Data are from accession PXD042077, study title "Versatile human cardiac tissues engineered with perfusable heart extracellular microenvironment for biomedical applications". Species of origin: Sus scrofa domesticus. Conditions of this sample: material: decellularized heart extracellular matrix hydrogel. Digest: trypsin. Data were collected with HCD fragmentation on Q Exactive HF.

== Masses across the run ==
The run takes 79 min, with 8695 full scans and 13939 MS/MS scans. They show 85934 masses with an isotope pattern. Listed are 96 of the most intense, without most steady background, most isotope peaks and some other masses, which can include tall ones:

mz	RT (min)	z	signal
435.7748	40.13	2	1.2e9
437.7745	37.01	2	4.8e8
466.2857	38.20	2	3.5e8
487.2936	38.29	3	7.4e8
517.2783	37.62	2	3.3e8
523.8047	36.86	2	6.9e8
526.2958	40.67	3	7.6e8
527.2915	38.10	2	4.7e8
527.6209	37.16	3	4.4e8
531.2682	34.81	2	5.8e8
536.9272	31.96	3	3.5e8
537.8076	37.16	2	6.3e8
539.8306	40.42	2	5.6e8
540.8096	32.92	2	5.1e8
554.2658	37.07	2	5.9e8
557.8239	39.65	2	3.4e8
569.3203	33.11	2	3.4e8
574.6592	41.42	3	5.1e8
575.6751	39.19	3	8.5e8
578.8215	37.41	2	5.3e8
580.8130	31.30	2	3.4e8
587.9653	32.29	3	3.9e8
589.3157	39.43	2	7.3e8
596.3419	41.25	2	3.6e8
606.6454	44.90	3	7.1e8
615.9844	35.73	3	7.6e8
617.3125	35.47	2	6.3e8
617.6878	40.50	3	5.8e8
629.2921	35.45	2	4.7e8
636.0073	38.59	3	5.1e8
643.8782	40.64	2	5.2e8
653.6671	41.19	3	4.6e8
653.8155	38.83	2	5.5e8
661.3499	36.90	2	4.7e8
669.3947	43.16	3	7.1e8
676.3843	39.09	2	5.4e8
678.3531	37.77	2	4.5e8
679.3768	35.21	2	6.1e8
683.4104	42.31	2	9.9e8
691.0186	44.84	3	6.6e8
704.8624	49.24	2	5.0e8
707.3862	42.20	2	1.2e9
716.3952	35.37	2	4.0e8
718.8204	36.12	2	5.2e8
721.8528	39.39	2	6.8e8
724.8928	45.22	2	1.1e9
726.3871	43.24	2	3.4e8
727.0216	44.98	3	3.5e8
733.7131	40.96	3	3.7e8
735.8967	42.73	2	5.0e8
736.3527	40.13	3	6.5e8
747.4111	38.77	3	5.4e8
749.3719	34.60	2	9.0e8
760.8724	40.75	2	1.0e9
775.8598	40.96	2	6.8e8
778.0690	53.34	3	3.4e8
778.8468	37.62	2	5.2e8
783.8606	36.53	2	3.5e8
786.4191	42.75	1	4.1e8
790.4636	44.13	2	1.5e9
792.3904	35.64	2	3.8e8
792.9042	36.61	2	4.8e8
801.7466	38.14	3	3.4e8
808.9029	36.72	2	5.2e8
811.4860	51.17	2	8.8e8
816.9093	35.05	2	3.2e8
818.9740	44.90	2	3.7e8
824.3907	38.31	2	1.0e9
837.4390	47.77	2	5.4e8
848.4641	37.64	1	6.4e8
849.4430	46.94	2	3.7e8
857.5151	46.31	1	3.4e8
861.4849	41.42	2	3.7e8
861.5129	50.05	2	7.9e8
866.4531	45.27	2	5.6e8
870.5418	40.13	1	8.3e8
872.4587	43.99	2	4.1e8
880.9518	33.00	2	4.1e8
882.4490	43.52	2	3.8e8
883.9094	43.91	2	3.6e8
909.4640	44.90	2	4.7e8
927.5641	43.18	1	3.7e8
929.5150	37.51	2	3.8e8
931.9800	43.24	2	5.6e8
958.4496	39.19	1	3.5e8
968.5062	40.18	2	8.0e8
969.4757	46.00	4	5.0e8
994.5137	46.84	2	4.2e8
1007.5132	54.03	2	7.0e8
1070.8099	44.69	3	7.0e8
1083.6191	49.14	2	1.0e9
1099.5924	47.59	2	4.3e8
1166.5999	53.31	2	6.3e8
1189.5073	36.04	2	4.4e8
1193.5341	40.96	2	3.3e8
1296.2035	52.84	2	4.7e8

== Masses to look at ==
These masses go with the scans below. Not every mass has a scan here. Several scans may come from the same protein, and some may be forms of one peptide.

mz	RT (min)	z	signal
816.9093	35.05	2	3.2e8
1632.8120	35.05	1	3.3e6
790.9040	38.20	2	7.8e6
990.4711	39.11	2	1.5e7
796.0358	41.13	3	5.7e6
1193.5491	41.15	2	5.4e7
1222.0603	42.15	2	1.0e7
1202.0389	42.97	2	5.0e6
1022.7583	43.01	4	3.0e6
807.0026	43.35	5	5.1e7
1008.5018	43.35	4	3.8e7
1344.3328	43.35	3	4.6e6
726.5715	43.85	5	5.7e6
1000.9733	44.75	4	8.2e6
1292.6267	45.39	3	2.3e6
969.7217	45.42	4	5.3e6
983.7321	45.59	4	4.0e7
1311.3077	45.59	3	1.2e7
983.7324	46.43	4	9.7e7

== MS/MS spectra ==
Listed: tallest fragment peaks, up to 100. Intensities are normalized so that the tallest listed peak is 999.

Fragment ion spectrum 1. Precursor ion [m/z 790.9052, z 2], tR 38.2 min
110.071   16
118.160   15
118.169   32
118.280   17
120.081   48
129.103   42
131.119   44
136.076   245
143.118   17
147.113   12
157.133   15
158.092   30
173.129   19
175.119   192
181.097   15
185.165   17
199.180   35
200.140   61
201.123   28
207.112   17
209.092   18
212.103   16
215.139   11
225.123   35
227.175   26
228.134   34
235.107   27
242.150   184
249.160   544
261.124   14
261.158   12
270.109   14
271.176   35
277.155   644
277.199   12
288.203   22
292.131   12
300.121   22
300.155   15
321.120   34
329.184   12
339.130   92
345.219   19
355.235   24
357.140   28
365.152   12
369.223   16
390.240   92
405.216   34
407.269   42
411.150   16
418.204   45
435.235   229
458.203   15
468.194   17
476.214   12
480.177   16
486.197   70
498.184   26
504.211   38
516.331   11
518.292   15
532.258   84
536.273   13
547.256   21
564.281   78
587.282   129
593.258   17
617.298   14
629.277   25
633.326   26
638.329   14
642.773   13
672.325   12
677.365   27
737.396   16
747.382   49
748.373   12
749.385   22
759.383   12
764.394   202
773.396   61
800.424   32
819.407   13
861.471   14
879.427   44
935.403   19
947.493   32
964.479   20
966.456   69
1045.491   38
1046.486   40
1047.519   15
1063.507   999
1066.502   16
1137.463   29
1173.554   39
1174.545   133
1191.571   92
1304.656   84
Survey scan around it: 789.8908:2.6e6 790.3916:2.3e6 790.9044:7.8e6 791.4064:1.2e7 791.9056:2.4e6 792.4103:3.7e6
Peptide: YLIQPSDSIEPYR
Estimated probability: 99%
Peak labels:
imm. Y	136.076
y(1)-NH3	158.092
internal SI-CO	173.129
y(1)	175.119
internal LI-CO	199.180
internal SI	201.123
internal LI	227.175
internal IQ	242.150
a(2)	249.160
internal PY	261.124
b(2)	277.155
internal PSD	300.121
internal LIQ	355.235
b(3)	390.240
y(3)-NH3	418.204
y(3)	435.235
b(4)	518.292
y(9)²⁺	532.258
y(4)-NH3	547.256
y(4)	564.281
y(10)-H2O²⁺	587.282
internal PSDSIE	629.277
y(5)	677.365
y(6)	764.394
y(7)	879.427
y(8)	966.456
y(9)-H2O	1045.491
y(9)-NH3	1046.486
y(9)	1063.507
y(10)-H2O	1173.554
y(10)-NH3	1174.545
y(10)	1191.571
y(11)	1304.656

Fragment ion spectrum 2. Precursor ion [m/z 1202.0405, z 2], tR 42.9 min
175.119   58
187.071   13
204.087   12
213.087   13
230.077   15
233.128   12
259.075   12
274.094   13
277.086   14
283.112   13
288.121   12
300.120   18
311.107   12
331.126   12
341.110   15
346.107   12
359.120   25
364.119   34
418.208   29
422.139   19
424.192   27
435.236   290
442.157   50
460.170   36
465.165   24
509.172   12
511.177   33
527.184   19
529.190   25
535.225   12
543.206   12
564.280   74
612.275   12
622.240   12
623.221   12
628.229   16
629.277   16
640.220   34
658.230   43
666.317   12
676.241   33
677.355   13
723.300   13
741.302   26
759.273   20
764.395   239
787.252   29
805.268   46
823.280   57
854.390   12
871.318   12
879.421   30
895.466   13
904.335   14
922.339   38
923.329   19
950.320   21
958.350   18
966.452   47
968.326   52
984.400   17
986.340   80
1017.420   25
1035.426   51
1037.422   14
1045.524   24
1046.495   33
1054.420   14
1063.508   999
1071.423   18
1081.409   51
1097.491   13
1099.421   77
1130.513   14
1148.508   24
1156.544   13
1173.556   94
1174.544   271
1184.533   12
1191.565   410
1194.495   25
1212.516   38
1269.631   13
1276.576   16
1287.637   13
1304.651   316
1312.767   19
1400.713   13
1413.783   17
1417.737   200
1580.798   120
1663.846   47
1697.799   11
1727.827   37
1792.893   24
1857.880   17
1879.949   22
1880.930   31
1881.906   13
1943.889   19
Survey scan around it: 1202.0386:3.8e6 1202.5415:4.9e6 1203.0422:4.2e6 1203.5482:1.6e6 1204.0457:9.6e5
Compared with scan 1, this peptide measures about 822.27 Da heavier. Recurring here: that scan's y(4), y(5), y(6), y(7), y(8), y(9), y(10) and y(11). Shifted by that mass: scan 1's b(2) to 1099.421 (b(10) here), b(3) to 1212.516 (b(11) here).
Peptide: N[+0.9840]GGETSEM[+15.9949]YLIQPSDSIEPYR
Estimated probability: 99%
Peak labels:
y(1)	175.119
internal GE	187.071
b(3)	230.077
internal EM[+15.9949]-H2O	259.075
internal EM[+15.9949]	277.086
internal M[+15.9949]Y-CO	283.112
internal GET	288.121
internal PSD	300.120
internal M[+15.9949]Y	311.107
a(4)	331.126
b(4)-H2O	341.110
internal SEM[+15.9949]-H2O	346.107
b(4)	359.120
internal SEM[+15.9949]	364.119
y(3)-NH3	418.208
internal M[+15.9949]YL	424.192
y(3)	435.236
b(5)-H2O	442.157
b(5)	460.170
internal TSEM[+15.9949]	465.165
internal SEM[+15.9949]Y	527.184
b(6)-H2O	529.190
y(4)	564.280
internal PSDSIE	629.277
b(7)-H2O	658.230
b(7)	676.241
y(5)	677.355
y(6)	764.395
b(8)-H2O	805.268
b(8)	823.280
y(7)	879.421
b(9)-CH4SO	922.339
a(9)	958.350
y(8)	966.452
b(9)-H2O	968.326
b(9)	986.340
b(10)-CH4SO	1035.426
y(9)	1063.508
b(10)-H2O	1081.409
b(10)	1099.421
b(11)-CH4SO	1148.508
y(10)-H2O	1173.556
y(10)-NH3	1174.544
y(10)	1191.565
b(11)-H2O	1194.495
b(11)	1212.516
b(12)-CH4SO	1276.576
y(11)-NH3	1287.637
y(11)	1304.651
y(12)-NH3	1400.713
y(12)	1417.737
y(13)	1580.798
y(14)	1727.827
y(16)	1943.889

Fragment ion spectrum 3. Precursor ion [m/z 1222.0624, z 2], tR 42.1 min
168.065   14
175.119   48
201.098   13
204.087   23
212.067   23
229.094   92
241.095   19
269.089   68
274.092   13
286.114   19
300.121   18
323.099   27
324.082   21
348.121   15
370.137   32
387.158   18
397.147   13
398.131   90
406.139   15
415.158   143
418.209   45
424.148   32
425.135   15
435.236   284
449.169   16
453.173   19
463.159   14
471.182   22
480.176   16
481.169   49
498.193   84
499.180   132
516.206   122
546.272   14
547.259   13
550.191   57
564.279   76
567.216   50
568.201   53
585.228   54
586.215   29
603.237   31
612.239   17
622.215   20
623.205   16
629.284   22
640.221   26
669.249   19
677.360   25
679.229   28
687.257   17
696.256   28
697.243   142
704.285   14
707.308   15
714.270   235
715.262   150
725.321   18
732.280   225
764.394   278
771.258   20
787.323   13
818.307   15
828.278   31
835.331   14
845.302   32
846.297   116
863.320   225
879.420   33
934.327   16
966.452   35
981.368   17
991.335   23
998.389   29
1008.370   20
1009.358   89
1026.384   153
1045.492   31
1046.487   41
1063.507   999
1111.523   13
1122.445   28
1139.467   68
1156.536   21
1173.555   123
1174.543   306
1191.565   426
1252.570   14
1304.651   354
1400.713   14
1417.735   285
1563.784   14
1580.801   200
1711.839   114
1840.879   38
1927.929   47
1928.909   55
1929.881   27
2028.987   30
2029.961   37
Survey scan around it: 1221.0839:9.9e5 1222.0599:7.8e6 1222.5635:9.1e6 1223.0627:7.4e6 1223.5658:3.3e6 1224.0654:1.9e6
Peptide: none found

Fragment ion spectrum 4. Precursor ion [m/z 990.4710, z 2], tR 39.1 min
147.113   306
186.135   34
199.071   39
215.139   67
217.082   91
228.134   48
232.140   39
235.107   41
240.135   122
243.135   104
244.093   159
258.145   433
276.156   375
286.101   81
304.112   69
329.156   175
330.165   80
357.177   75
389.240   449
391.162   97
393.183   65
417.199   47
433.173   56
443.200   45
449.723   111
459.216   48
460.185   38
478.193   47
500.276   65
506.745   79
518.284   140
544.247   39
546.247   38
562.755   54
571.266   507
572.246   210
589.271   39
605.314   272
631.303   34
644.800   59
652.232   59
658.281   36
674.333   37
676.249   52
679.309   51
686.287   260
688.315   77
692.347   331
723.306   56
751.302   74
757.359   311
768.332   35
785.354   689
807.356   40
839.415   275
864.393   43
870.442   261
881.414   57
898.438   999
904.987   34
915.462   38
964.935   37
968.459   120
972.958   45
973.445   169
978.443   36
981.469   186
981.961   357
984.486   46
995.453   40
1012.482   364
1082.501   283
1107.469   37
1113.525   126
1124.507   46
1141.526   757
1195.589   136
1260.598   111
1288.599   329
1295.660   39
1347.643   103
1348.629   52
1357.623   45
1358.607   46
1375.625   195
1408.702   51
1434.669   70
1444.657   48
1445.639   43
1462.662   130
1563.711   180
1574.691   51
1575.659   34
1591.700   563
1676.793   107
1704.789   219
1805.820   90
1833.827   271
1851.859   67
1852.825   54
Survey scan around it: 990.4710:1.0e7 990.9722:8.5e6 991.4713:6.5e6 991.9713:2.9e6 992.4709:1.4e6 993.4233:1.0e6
Peptide: RD[+57.0215]NENVINEFSSELEK
Estimated probability: 30%
Alternative assignments: [+57.0215]-RDNENVINEFSSELEK [25%]
Peak labels for the leading candidate:
y(1)	147.113
internal SE-H2O	199.071
internal EL-CO	215.139
internal SE	217.082
internal IN	228.134
internal FS	235.107
internal EL	243.135
internal NE	244.093
y(2)-H2O	258.145
y(2)	276.156
internal SSE	304.112
b(2)	329.156
internal SEL	330.165
internal INE	357.177
y(3)	389.240
internal NEF	391.162
internal SSEL	417.199
b(3)	443.200
internal NEFS	478.193
y(4)-H2O	500.276
b(8)²⁺	506.745
y(4)	518.284
a(4)	544.247
b(9)-NH3²⁺	562.755
b(9)²⁺	571.266
b(4)	572.246
y(5)	605.314
b(10)²⁺	644.800
y(6)-H2O	674.333
b(11)-H2O²⁺	679.309
b(5)	686.287
b(11)²⁺	688.315
y(6)	692.347
a(6)	757.359
b(6)-NH3	768.332
b(6)	785.354
y(7)	839.415
a(7)	870.442
b(7)-NH3	881.414
b(7)	898.438
y(8)	968.459
precursor-H2O²⁺	981.469
precursor-NH3²⁺	981.961
a(8)	984.486
b(8)-NH3	995.453
b(8)	1012.482
y(9)	1082.501
a(9)	1113.525
b(9)-NH3	1124.507
b(9)	1141.526
y(10)	1195.589
a(10)	1260.598
b(10)	1288.599
b(11)-H2O	1357.623
b(11)-NH3	1358.607
b(11)	1375.625
y(12)	1408.702
a(12)	1434.669
b(12)-H2O	1444.657
b(12)-NH3	1445.639
b(12)	1462.662
a(13)	1563.711
b(13)	1591.700
a(14)	1676.793
b(14)	1704.789
y(15)-H2O	1805.820
b(15)	1833.827

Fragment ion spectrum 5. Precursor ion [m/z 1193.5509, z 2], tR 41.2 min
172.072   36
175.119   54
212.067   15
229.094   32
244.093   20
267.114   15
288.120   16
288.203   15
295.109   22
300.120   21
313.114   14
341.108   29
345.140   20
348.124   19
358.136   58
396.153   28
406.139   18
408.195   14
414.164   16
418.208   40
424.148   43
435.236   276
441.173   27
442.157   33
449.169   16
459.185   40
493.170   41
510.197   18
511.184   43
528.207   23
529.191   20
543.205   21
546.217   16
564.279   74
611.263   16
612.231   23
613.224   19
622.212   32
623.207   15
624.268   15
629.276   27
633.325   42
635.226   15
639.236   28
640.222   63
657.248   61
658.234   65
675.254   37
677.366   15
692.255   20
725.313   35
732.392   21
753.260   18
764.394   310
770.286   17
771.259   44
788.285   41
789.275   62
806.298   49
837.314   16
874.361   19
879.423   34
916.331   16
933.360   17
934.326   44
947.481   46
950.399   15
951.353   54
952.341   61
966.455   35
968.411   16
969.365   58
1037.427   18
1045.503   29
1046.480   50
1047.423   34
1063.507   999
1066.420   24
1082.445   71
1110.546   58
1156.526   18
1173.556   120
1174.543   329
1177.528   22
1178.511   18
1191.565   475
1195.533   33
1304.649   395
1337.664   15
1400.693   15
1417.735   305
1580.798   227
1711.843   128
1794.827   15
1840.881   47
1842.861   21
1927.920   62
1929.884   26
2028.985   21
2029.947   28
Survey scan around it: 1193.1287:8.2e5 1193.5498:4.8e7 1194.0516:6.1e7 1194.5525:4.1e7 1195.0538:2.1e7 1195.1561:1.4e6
Compared with scan 1, the neutral mass is about 805.29 Da heavier. Recurring here: that scan's y(4), y(5), y(6), y(7), y(8), y(9), y(10) and y(11). Moved by the same mass: scan 1's b(2) to 1082.445 (b(10) here), b(3) to 1195.533 (b(11) here).
Peptide: NGGETSEMYLIQPSDSIEPYR
Estimated probability: 99%
Peak labels:
b(2)	172.072
y(1)	175.119
b(3)-NH3	212.067
b(3)	229.094
internal GGE	244.093
internal GET	288.120
internal MY	295.109
internal PSD	300.120
b(4)-NH3	341.108
internal GGET	345.140
internal SEM	348.124
b(4)	358.136
internal MYL	408.195
y(3)-NH3	418.208
y(3)	435.236
b(5)-H2O	441.173
b(5)-NH3	442.157
internal TSEM	449.169
b(5)	459.185
internal SEMY	511.184
b(6)-H2O	528.207
b(6)-NH3	529.191
b(6)	546.217
y(4)	564.279
internal PSDSIE	629.276
b(7)-H2O	657.248
b(7)-NH3	658.234
b(7)	675.254
y(5)	677.366
y(6)	764.394
b(8)-H2O	788.285
b(8)-NH3	789.275
b(8)	806.298
y(7)	879.423
b(9)-H2O	951.353
b(9)-NH3	952.341
y(8)	966.455
b(9)	969.365
y(9)-H2O	1045.503
y(9)-NH3	1046.480
y(9)	1063.507
b(10)	1082.445
y(10)-H2O	1173.556
y(10)-NH3	1174.543
b(11)-H2O	1177.528
b(11)-NH3	1178.511
y(10)	1191.565
b(11)	1195.533
y(11)	1304.649
y(12)	1417.735
y(13)	1580.798
y(14)	1711.843
y(15)	1840.881
y(16)	1927.920
Probable second peptide in the scan: GDFSNANNNDNIYSQVSEELR, 2+, precursor 1193.53. Ions: y(2) 288.203, y(5) 633.325, y(6) 732.392, y(8) 947.481, y(9) 1110.546, y(11) 1337.664, y(15) 1794.827

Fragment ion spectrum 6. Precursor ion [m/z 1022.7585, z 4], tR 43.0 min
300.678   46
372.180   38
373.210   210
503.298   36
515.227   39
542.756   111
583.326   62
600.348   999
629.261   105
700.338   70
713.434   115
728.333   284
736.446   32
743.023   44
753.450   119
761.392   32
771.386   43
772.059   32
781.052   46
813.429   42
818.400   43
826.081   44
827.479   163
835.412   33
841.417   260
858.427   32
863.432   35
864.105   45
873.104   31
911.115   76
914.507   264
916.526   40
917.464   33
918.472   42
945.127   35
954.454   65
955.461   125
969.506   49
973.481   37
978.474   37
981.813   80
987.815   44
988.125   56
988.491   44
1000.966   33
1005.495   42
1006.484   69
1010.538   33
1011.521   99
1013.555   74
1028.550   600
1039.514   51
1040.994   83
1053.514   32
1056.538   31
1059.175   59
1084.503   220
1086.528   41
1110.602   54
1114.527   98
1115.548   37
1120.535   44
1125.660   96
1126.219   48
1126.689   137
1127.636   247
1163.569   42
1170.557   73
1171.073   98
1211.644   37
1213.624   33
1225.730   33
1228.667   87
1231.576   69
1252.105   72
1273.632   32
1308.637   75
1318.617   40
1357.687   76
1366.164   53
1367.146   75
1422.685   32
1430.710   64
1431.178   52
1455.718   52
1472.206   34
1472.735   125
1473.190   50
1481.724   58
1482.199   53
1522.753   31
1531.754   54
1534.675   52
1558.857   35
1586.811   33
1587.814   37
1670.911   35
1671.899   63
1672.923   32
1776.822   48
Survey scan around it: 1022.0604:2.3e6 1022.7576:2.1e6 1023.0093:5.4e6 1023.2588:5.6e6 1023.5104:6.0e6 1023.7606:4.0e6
Peptide: RDNENVINEFSSELEKH[+57.0215]QLYIDETVNSNIPTNLR
Estimated probability: 60%
Alternative assignments: RDNENVINEFSSELEK[+57.0215]HQLYIDETVNSNIPTNLR [10%]
Peak labels for the leading candidate:
y(5)²⁺	300.678
internal ELE	372.180
y(4)	503.298
b(4)	515.227
b(9)²⁺	542.756
y(5)-NH3	583.326
y(5)	600.348
b(5)	629.261
b(17)³⁺	700.338
y(6)	713.434
b(6)	728.333
b(18)³⁺	743.023
a(7)	813.429
y(7)	827.479
b(7)	841.417
b(22)³⁺	911.115
y(8)	914.507
b(8)	955.461
b(24)³⁺	987.815
y(9)-H2O	1010.538
y(9)-NH3	1011.521
y(9)	1028.550
b(17)-H2O²⁺	1040.994
b(9)	1084.503
y(10)-NH3	1110.602
y(10)	1127.636
b(29)³⁺	1163.569
b(19)²⁺	1170.557
y(11)-NH3	1211.644
y(11)	1228.667
b(10)	1231.576
b(20)²⁺	1252.105
b(21)²⁺	1308.637
b(11)	1318.617
y(12)	1357.687
b(22)²⁺	1366.164
y(13)-NH3	1455.718
b(24)-H2O²⁺	1472.206
y(13)	1472.735
b(13)	1534.675
b(15)	1776.822

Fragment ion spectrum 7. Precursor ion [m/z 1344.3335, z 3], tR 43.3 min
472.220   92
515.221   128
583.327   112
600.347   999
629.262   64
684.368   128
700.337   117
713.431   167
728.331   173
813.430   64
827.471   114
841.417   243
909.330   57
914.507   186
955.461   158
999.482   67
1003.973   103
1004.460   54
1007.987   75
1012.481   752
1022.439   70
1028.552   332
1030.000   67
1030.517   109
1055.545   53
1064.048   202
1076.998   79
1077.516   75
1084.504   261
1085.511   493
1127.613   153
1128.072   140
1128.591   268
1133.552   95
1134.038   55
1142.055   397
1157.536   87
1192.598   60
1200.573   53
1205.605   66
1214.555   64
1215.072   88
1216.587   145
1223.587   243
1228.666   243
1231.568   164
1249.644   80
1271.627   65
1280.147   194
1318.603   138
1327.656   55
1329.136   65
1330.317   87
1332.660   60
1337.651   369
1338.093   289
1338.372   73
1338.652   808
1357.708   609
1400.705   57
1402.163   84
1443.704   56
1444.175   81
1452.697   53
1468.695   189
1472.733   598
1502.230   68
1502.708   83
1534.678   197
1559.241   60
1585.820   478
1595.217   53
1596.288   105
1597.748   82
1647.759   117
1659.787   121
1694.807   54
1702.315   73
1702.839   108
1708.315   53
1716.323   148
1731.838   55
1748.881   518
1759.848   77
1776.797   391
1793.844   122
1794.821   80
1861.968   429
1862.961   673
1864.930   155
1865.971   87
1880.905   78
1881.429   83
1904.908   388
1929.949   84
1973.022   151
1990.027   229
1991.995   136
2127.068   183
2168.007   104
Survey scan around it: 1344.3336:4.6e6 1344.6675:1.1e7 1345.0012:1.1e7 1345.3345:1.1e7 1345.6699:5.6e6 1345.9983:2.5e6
Peptide: RDNENVINEFSSELEKHQLYIDETVNSNIPTNLR
Estimated probability: 99%
Peak labels:
b(4)	515.221
y(5)-NH3	583.327
y(5)	600.347
b(5)	629.262
a(6)	700.337
y(6)	713.431
b(6)	728.331
y(7)	827.471
b(7)	841.417
y(8)	914.507
b(8)	955.461
b(17)-H2O²⁺	1012.481
y(9)	1028.552
y(18)²⁺	1064.048
b(18)-NH3²⁺	1076.998
b(9)	1084.504
b(18)²⁺	1085.511
y(10)	1127.613
b(19)-NH3²⁺	1133.552
b(19)²⁺	1142.055
b(10)-NH3	1214.555
b(20)-NH3²⁺	1215.072
b(20)²⁺	1223.587
y(11)	1228.666
b(10)	1231.568
b(21)-NH3²⁺	1271.627
b(11)	1318.603
b(22)-NH3²⁺	1329.136
b(22)²⁺	1337.651
precursor-NH3³⁺	1338.652
y(12)	1357.708
y(24)²⁺	1400.705
b(23)²⁺	1402.163
b(24)-NH3²⁺	1444.175
b(24)²⁺	1452.697
y(13)	1472.733
b(25)²⁺	1502.230
b(13)	1534.678
b(26)²⁺	1559.241
y(14)	1585.820
b(14)	1647.759
b(28)²⁺	1659.787
b(29)²⁺	1716.323
y(15)	1748.881
b(15)	1776.797
y(16)	1861.968
y(16) isotope	1862.961
b(16)	1904.908
y(17)	1990.027
y(18)	2127.068

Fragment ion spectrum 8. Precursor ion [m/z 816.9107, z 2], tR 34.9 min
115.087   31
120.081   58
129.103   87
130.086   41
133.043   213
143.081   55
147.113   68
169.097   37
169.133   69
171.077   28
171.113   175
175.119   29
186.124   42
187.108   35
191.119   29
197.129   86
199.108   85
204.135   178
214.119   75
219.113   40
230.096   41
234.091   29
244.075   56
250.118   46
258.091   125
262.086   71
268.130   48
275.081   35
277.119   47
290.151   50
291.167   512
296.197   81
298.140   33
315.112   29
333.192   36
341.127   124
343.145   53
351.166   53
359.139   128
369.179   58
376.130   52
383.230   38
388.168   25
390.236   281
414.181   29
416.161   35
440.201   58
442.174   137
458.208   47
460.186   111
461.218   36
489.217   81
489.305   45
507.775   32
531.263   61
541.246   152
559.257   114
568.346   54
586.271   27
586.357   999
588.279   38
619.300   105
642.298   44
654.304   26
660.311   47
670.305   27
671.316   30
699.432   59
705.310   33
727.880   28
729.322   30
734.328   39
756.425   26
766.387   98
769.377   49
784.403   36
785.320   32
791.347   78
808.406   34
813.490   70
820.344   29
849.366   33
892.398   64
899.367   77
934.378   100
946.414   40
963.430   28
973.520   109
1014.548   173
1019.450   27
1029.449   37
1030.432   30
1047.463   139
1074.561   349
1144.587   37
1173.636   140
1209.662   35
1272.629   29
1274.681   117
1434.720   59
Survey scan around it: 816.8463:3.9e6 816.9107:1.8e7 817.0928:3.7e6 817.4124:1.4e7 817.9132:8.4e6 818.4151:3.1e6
Peptide: TPC[+57.0215]TVTC[+57.0215]NIPVVSGK
Estimated probability: 99%
Peak labels:
y(1)-H2O	129.103
y(1)-NH3	130.086
imm. C(cam)	133.043
y(1)	147.113
internal PV-CO	169.133
a(2)	171.113
y(2)-H2O	186.124
y(2)-NH3	187.108
internal PV	197.129
b(2)	199.108
y(2)	204.135
internal PC[+57.0215]-CO	230.096
internal C[+57.0215]T-CO	234.091
internal C[+57.0215]T-H2O	244.075
internal PC[+57.0215]	258.091
internal C[+57.0215]T	262.086
internal C[+57.0215]N	275.081
y(3)	291.167
internal PVV	296.197
b(3)-H2O	341.127
b(3)	359.139
internal TC[+57.0215]N	376.130
internal PVVS	383.230
internal C[+57.0215]NI	388.168
y(4)	390.236
b(4)-H2O	442.174
internal PC[+57.0215]TV	458.208
b(4)	460.186
internal TC[+57.0215]NI	489.217
y(5)	489.305
a(5)	531.263
b(5)-H2O	541.246
b(5)	559.257
y(6)-H2O	568.346
y(6)	586.357
b(6)-H2O	642.298
b(6)	660.311
y(14)²⁺	766.387
y(8)	813.490
b(8)	934.378
y(9)	973.520
b(9)-H2O	1029.449
b(9)-NH3	1030.432
b(9)	1047.463
y(10)	1074.561
y(11)	1173.636
y(12)	1274.681
y(13)	1434.720

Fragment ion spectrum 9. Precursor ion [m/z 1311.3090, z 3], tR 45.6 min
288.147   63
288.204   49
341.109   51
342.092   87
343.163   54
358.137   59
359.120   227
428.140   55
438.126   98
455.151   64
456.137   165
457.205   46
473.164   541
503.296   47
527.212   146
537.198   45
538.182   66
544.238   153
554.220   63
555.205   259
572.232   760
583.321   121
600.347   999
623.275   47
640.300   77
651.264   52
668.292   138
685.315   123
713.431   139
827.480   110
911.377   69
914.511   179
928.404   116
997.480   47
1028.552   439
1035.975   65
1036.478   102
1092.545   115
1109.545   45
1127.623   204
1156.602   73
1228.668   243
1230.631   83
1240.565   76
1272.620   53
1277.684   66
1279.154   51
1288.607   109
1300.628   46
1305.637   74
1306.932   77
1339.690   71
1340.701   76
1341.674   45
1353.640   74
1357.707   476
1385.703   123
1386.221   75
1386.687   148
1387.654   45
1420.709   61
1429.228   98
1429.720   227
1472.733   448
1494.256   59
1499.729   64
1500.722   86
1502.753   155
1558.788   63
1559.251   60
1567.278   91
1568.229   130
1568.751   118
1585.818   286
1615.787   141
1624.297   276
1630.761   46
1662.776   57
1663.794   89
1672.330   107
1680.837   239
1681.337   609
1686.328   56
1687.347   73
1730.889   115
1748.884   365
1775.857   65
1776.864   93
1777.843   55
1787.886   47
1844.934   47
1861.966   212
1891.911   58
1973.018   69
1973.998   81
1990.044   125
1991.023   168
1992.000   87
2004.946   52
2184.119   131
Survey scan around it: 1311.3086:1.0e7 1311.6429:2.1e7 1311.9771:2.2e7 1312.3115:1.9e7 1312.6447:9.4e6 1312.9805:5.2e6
Against scan 7, this peptide measures about 99.07 Da lighter. Shared peaks include scan 7's y(10), y(11), y(12), y(13), y(14), y(15), y(16) and y(17). Moved by the same mass, divided by the ion's charge: that scan's b(18)²⁺ to 1035.975 (b(17)²⁺ here).
Peptide: DNENVINEFSSELEKH[+57.0215]QLYIDETVNSNIPTNLR
Estimated probability: 90%
Peak labels:
y(2)	288.204
b(3)-H2O	341.109
b(3)-NH3	342.092
internal ENV	343.163
internal NEN	358.137
b(3)	359.120
b(4)-H2O	455.151
b(4)-NH3	456.137
internal NENV	457.205
b(4)	473.164
y(4)	503.296
a(5)	544.238
b(5)-H2O	554.220
b(5)-NH3	555.205
b(5)	572.232
y(5)-NH3	583.321
y(5)	600.347
b(6)-NH3	668.292
b(6)	685.315
y(6)	713.431
y(7)	827.480
b(8)-NH3	911.377
y(8)	914.511
b(8)	928.404
y(9)	1028.552
b(17)²⁺	1035.975
b(17)²⁺ isotope	1036.478
y(18)²⁺	1092.545
y(10)	1127.623
y(19)²⁺	1156.602
y(11)	1228.668
y(21)²⁺	1277.684
precursor-NH3³⁺	1305.637
y(12)-H2O	1339.690
y(12)-H2O isotope	1340.701
y(12)	1357.707
y(23)²⁺	1385.703
y(24)-NH3²⁺	1420.709
y(24)²⁺	1429.228
y(24)²⁺ isotope	1429.720
y(13)	1472.733
y(25)-NH3²⁺	1494.256
y(25)²⁺	1502.753
y(26)²⁺	1567.278
y(14)	1585.818
y(27)-NH3²⁺	1615.787
y(27)²⁺	1624.297
y(28)-NH3²⁺	1672.330
y(28)²⁺	1680.837
y(28)²⁺ isotope	1681.337
y(15)-H2O	1730.889
y(15)	1748.884
y(16)-NH3	1844.934
y(16)	1861.966
y(17)-NH3	1973.018
y(17)	1990.044
y(18)	2184.119

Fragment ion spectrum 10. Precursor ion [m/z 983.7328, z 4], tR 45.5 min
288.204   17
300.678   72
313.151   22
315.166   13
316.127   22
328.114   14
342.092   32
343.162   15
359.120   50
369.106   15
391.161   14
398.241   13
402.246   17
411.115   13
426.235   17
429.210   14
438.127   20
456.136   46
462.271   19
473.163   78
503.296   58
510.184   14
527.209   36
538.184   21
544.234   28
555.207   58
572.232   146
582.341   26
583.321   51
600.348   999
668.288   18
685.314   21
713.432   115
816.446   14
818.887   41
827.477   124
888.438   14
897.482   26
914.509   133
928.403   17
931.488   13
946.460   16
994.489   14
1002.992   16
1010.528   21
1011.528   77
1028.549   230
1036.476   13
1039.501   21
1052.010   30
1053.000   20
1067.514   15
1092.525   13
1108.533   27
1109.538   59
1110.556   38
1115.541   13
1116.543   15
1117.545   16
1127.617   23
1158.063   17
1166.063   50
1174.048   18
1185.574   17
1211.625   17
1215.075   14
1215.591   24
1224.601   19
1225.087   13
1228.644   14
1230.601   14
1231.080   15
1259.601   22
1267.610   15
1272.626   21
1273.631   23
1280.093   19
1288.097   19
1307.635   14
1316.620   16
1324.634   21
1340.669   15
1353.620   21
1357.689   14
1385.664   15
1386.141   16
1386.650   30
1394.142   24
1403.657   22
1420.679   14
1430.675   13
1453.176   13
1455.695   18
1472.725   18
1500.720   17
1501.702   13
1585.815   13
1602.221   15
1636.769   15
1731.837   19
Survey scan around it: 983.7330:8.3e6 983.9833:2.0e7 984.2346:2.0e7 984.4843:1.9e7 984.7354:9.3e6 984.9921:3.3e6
Same neutral mass as scan 9, in a different charge state and at about the same time. Shared peaks include that scan's y(5), y(6), y(7), y(8), y(9), y(10), y(13) and y(14).
Peptide: DNENVINEFSSELEKH[+57.0215]QLYIDETVNSNIPTNLR
Estimated probability: 55%
Alternative assignments: DNENVINEFSSELEK[+57.0215]HQLYIDETVNSNIPTNLR [10%]; DNENVINEFSSE[+57.0215]LEKHQLYIDETVNSNIPTNLR [5%]; DNENVINEFSSELE[+57.0215]KHQLYIDETVNSNIPTNLR [5%]
Peak labels for the leading candidate:
y(2)	288.204
y(5)²⁺	300.678
internal PTN	313.151
internal TVN	315.166
internal NSN	316.127
b(3)-NH3	342.092
internal ENV	343.162
b(3)	359.120
internal NEF	391.161
y(3)	402.246
internal NIPT	426.235
internal NSNI	429.210
b(4)-NH3	456.136
b(4)	473.163
y(4)	503.296
a(5)	544.234
b(5)-NH3	555.207
b(5)	572.232
y(5)-H2O	582.341
y(5)-NH3	583.321
y(5)	600.348
b(6)-NH3	668.288
b(6)	685.314
y(6)	713.432
y(7)	827.477
y(8)-NH3	897.482
y(8)	914.509
b(8)	928.403
y(16)²⁺	931.488
y(9)-H2O	1010.528
y(9)-NH3	1011.528
y(9)	1028.549
b(18)²⁺	1092.525
y(10)	1127.617
b(19)²⁺	1174.048
b(20)²⁺	1230.601
b(21)²⁺	1288.097
y(12)-NH3	1340.669
b(23)-H2O²⁺	1394.142
y(13)-NH3	1455.695
y(13)	1472.725
y(14)	1585.815

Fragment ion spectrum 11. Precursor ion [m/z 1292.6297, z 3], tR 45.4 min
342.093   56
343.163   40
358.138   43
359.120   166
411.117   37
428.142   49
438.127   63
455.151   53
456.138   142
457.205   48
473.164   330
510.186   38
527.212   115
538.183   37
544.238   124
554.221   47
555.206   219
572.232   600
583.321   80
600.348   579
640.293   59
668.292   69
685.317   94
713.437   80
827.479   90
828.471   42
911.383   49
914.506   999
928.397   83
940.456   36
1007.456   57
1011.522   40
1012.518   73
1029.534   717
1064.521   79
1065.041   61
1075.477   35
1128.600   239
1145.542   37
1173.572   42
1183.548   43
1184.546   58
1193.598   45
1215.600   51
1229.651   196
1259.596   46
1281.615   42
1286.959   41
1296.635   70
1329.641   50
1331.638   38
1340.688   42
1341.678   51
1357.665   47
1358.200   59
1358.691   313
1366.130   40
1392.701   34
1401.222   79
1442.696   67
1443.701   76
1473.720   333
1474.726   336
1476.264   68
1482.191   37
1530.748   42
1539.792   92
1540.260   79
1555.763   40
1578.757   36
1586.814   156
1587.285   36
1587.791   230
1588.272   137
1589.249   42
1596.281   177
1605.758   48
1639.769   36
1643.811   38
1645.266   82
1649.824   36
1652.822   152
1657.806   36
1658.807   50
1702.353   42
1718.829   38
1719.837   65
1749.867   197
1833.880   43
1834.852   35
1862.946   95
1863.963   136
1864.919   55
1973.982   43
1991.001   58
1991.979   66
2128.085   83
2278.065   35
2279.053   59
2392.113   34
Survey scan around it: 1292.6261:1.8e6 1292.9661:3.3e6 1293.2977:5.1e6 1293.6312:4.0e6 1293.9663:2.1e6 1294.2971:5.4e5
Against scan 9, this peptide measures about 56.04 Da lighter. Recurring here: that scan's b(4), b(5), b(6), b(8), y(5), y(6), y(7) and y(8). Moved by the same mass, divided by the ion's charge: scan 9's y(18) to 2128.085, y(18)²⁺ to 1064.521, y(23)²⁺ to 1357.665, y(24)²⁺ to 1401.222, y(25)²⁺ to 1474.726.
Peptide: DNENVINEFSSELEKHQLYIDETVN[+0.9840]SNIPTNLR
Estimated probability: 98%
Peak labels:
b(3)-NH3	342.093
internal ENV	343.163
internal NEN	358.138
b(3)	359.120
b(4)-H2O	455.151
b(4)-NH3	456.138
internal NENV	457.205
b(4)	473.164
a(5)	544.238
b(5)-H2O	554.221
b(5)-NH3	555.206
b(5)	572.232
y(5)-NH3	583.321
y(5)	600.348
b(6)-NH3	668.292
b(6)	685.317
y(6)	713.437
y(7)	827.479
b(8)-NH3	911.383
y(8)	914.506
b(8)	928.397
b(17)²⁺	1007.456
y(9)-H2O	1011.522
y(9)-NH3	1012.518
y(9)	1029.534
y(18)²⁺	1064.521
b(9)	1075.477
y(10)	1128.600
b(19)²⁺	1145.542
y(11)	1229.651
b(21)²⁺	1259.596
precursor-NH3³⁺	1286.959
y(12)-H2O	1340.688
y(12)-NH3	1341.678
y(23)²⁺	1357.665
y(12)	1358.691
b(23)-NH3²⁺	1366.130
y(24)-NH3²⁺	1392.701
y(24)²⁺	1401.222
y(13)	1473.720
y(25)²⁺	1474.726
y(26)-NH3²⁺	1530.748
y(14)	1586.814
y(27)-H2O²⁺	1587.285
y(27)-NH3²⁺	1587.791
y(27)²⁺	1596.281
y(28)-H2O²⁺	1643.811
y(28)²⁺	1652.822
y(29)²⁺	1702.353
y(15)	1749.867
y(16)	1862.946
y(16) isotope	1863.963
y(17)-NH3	1973.982
y(17)	1991.001
y(18)	2128.085

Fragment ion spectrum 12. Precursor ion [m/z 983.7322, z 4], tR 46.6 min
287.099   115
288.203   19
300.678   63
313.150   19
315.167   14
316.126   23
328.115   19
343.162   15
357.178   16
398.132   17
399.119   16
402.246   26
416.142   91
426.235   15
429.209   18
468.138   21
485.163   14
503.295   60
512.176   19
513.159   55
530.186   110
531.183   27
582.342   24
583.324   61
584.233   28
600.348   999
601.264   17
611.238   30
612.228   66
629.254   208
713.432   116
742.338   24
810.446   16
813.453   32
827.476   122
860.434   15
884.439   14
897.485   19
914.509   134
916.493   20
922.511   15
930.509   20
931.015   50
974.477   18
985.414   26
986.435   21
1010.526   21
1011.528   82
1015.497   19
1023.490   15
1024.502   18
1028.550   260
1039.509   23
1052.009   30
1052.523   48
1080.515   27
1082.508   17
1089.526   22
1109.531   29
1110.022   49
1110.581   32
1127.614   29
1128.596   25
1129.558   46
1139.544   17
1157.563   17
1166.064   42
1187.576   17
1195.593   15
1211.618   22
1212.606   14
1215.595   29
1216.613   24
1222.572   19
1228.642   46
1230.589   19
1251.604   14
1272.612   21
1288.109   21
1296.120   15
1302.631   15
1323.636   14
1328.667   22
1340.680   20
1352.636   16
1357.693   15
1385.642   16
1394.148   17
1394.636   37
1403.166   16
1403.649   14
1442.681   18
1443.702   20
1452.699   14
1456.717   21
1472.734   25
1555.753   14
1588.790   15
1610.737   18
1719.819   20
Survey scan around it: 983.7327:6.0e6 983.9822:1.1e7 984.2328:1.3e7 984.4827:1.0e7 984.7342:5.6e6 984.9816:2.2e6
The same neutral mass as scan 9, at another charge. A modification may sit on another residue here, which would move the fragments between the two sites. Recurring here: scan 9's y(4), y(5), y(6), y(7), y(8), y(9), y(10) and y(13).
Peptide: [+57.0215]-DNENVINEFSSELEKHQLYIDETVNSNIPTNLR
Estimated probability: 60%
Alternative assignments: D[+57.0215]NENVINEFSSELEKHQLYIDETVNSNIPTNLR [5%]
Peak labels for the leading candidate:
b(2)	287.099
y(2)	288.203
y(5)²⁺	300.678
internal PTN	313.150
internal TVN	315.167
internal NSN	316.126
internal ENV	343.162
internal INE	357.178
b(3)-H2O	398.132
b(3)-NH3	399.119
y(3)	402.246
b(3)	416.142
internal NIPT	426.235
internal NSNI	429.209
y(4)	503.295
b(4)-H2O	512.176
b(4)-NH3	513.159
b(4)	530.186
y(5)-H2O	582.342
y(5)-NH3	583.324
y(5)	600.348
b(5)-H2O	611.238
b(5)-NH3	612.228
b(5)	629.254
y(6)	713.432
b(6)	742.338
y(7)-NH3	810.446
y(7)	827.476
y(8)-NH3	897.485
y(8)	914.509
b(8)	985.414
y(9)-NH3	1011.528
y(9)	1028.550
y(10)-NH3	1110.581
y(10)	1127.614
b(20)²⁺	1230.589
b(21)²⁺	1288.109
y(12)-NH3	1340.680
b(22)²⁺	1352.636
b(23)-H2O²⁺	1394.148
b(23)-NH3²⁺	1394.636
b(23)²⁺	1403.166
b(24)²⁺	1452.699
y(13)	1472.734

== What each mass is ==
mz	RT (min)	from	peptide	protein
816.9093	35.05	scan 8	TPC[+57.0215]TVTC[+57.0215]NIPVVSGK	Fibrinogen beta chain (A0A480TMT6)
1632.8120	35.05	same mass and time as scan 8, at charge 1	TPC[+57.0215]TVTC[+57.0215]NIPVVSGK	Fibrinogen beta chain (A0A480TMT6)
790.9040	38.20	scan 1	YLIQPSDSIEPYR	Fibrinogen beta chain (A0A480TMT6)
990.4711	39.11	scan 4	RD[+57.0215]NENVINEFSSELEK (only a guess)	Fibrinogen beta chain (A0A480TMT6), if the peptide is right
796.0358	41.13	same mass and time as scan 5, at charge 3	NGGETSEMYLIQPSDSIEPYR	Fibrinogen beta chain (A0A480TMT6)
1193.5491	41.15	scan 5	NGGETSEMYLIQPSDSIEPYR	Fibrinogen beta chain (A0A480TMT6)
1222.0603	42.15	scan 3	unknown	-
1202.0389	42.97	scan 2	N[+0.9840]GGETSEM[+15.9949]YLIQPSDSIEPYR	Fibrinogen beta chain (A0A480TMT6)
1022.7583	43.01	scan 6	RDNENVINEFSSELEKH[+57.0215]QLYIDETVNSNIPTNLR (uncertain)	Fibrinogen beta chain (A0A480TMT6), if the peptide is right
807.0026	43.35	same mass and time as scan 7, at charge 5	RDNENVINEFSSELEKHQLYIDETVNSNIPTNLR	Fibrinogen beta chain (A0A480TMT6)
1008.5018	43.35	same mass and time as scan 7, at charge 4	RDNENVINEFSSELEKHQLYIDETVNSNIPTNLR	Fibrinogen beta chain (A0A480TMT6)
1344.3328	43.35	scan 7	RDNENVINEFSSELEKHQLYIDETVNSNIPTNLR	Fibrinogen beta chain (A0A480TMT6)
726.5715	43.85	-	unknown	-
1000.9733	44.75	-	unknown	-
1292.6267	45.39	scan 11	DNENVINEFSSELEKHQLYIDETVN[+0.9840]SNIPTNLR	Fibrinogen beta chain (A0A480TMT6)
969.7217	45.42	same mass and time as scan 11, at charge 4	DNENVINEFSSELEKHQLYIDETVN[+0.9840]SNIPTNLR	Fibrinogen beta chain (A0A480TMT6)
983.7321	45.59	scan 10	DNENVINEFSSELEKH[+57.0215]QLYIDETVNSNIPTNLR (uncertain)	Fibrinogen beta chain (A0A480TMT6), if the peptide is right
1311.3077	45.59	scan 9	DNENVINEFSSELEKH[+57.0215]QLYIDETVNSNIPTNLR	Fibrinogen beta chain (A0A480TMT6)
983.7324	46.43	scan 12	[+57.0215]-DNENVINEFSSELEKHQLYIDETVNSNIPTNLR (uncertain)	Fibrinogen beta chain (A0A480TMT6), if the peptide is right

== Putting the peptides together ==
- Scans 1, 2, 5, 7, 8, 9 and 11: 5 peptides of Fibrinogen beta chain (A0A480TMT6). These scans cover residues 167-200, 229-243 and 251-271 of its 495 residues. Scans 4, 6, 10 and 12 may belong here too.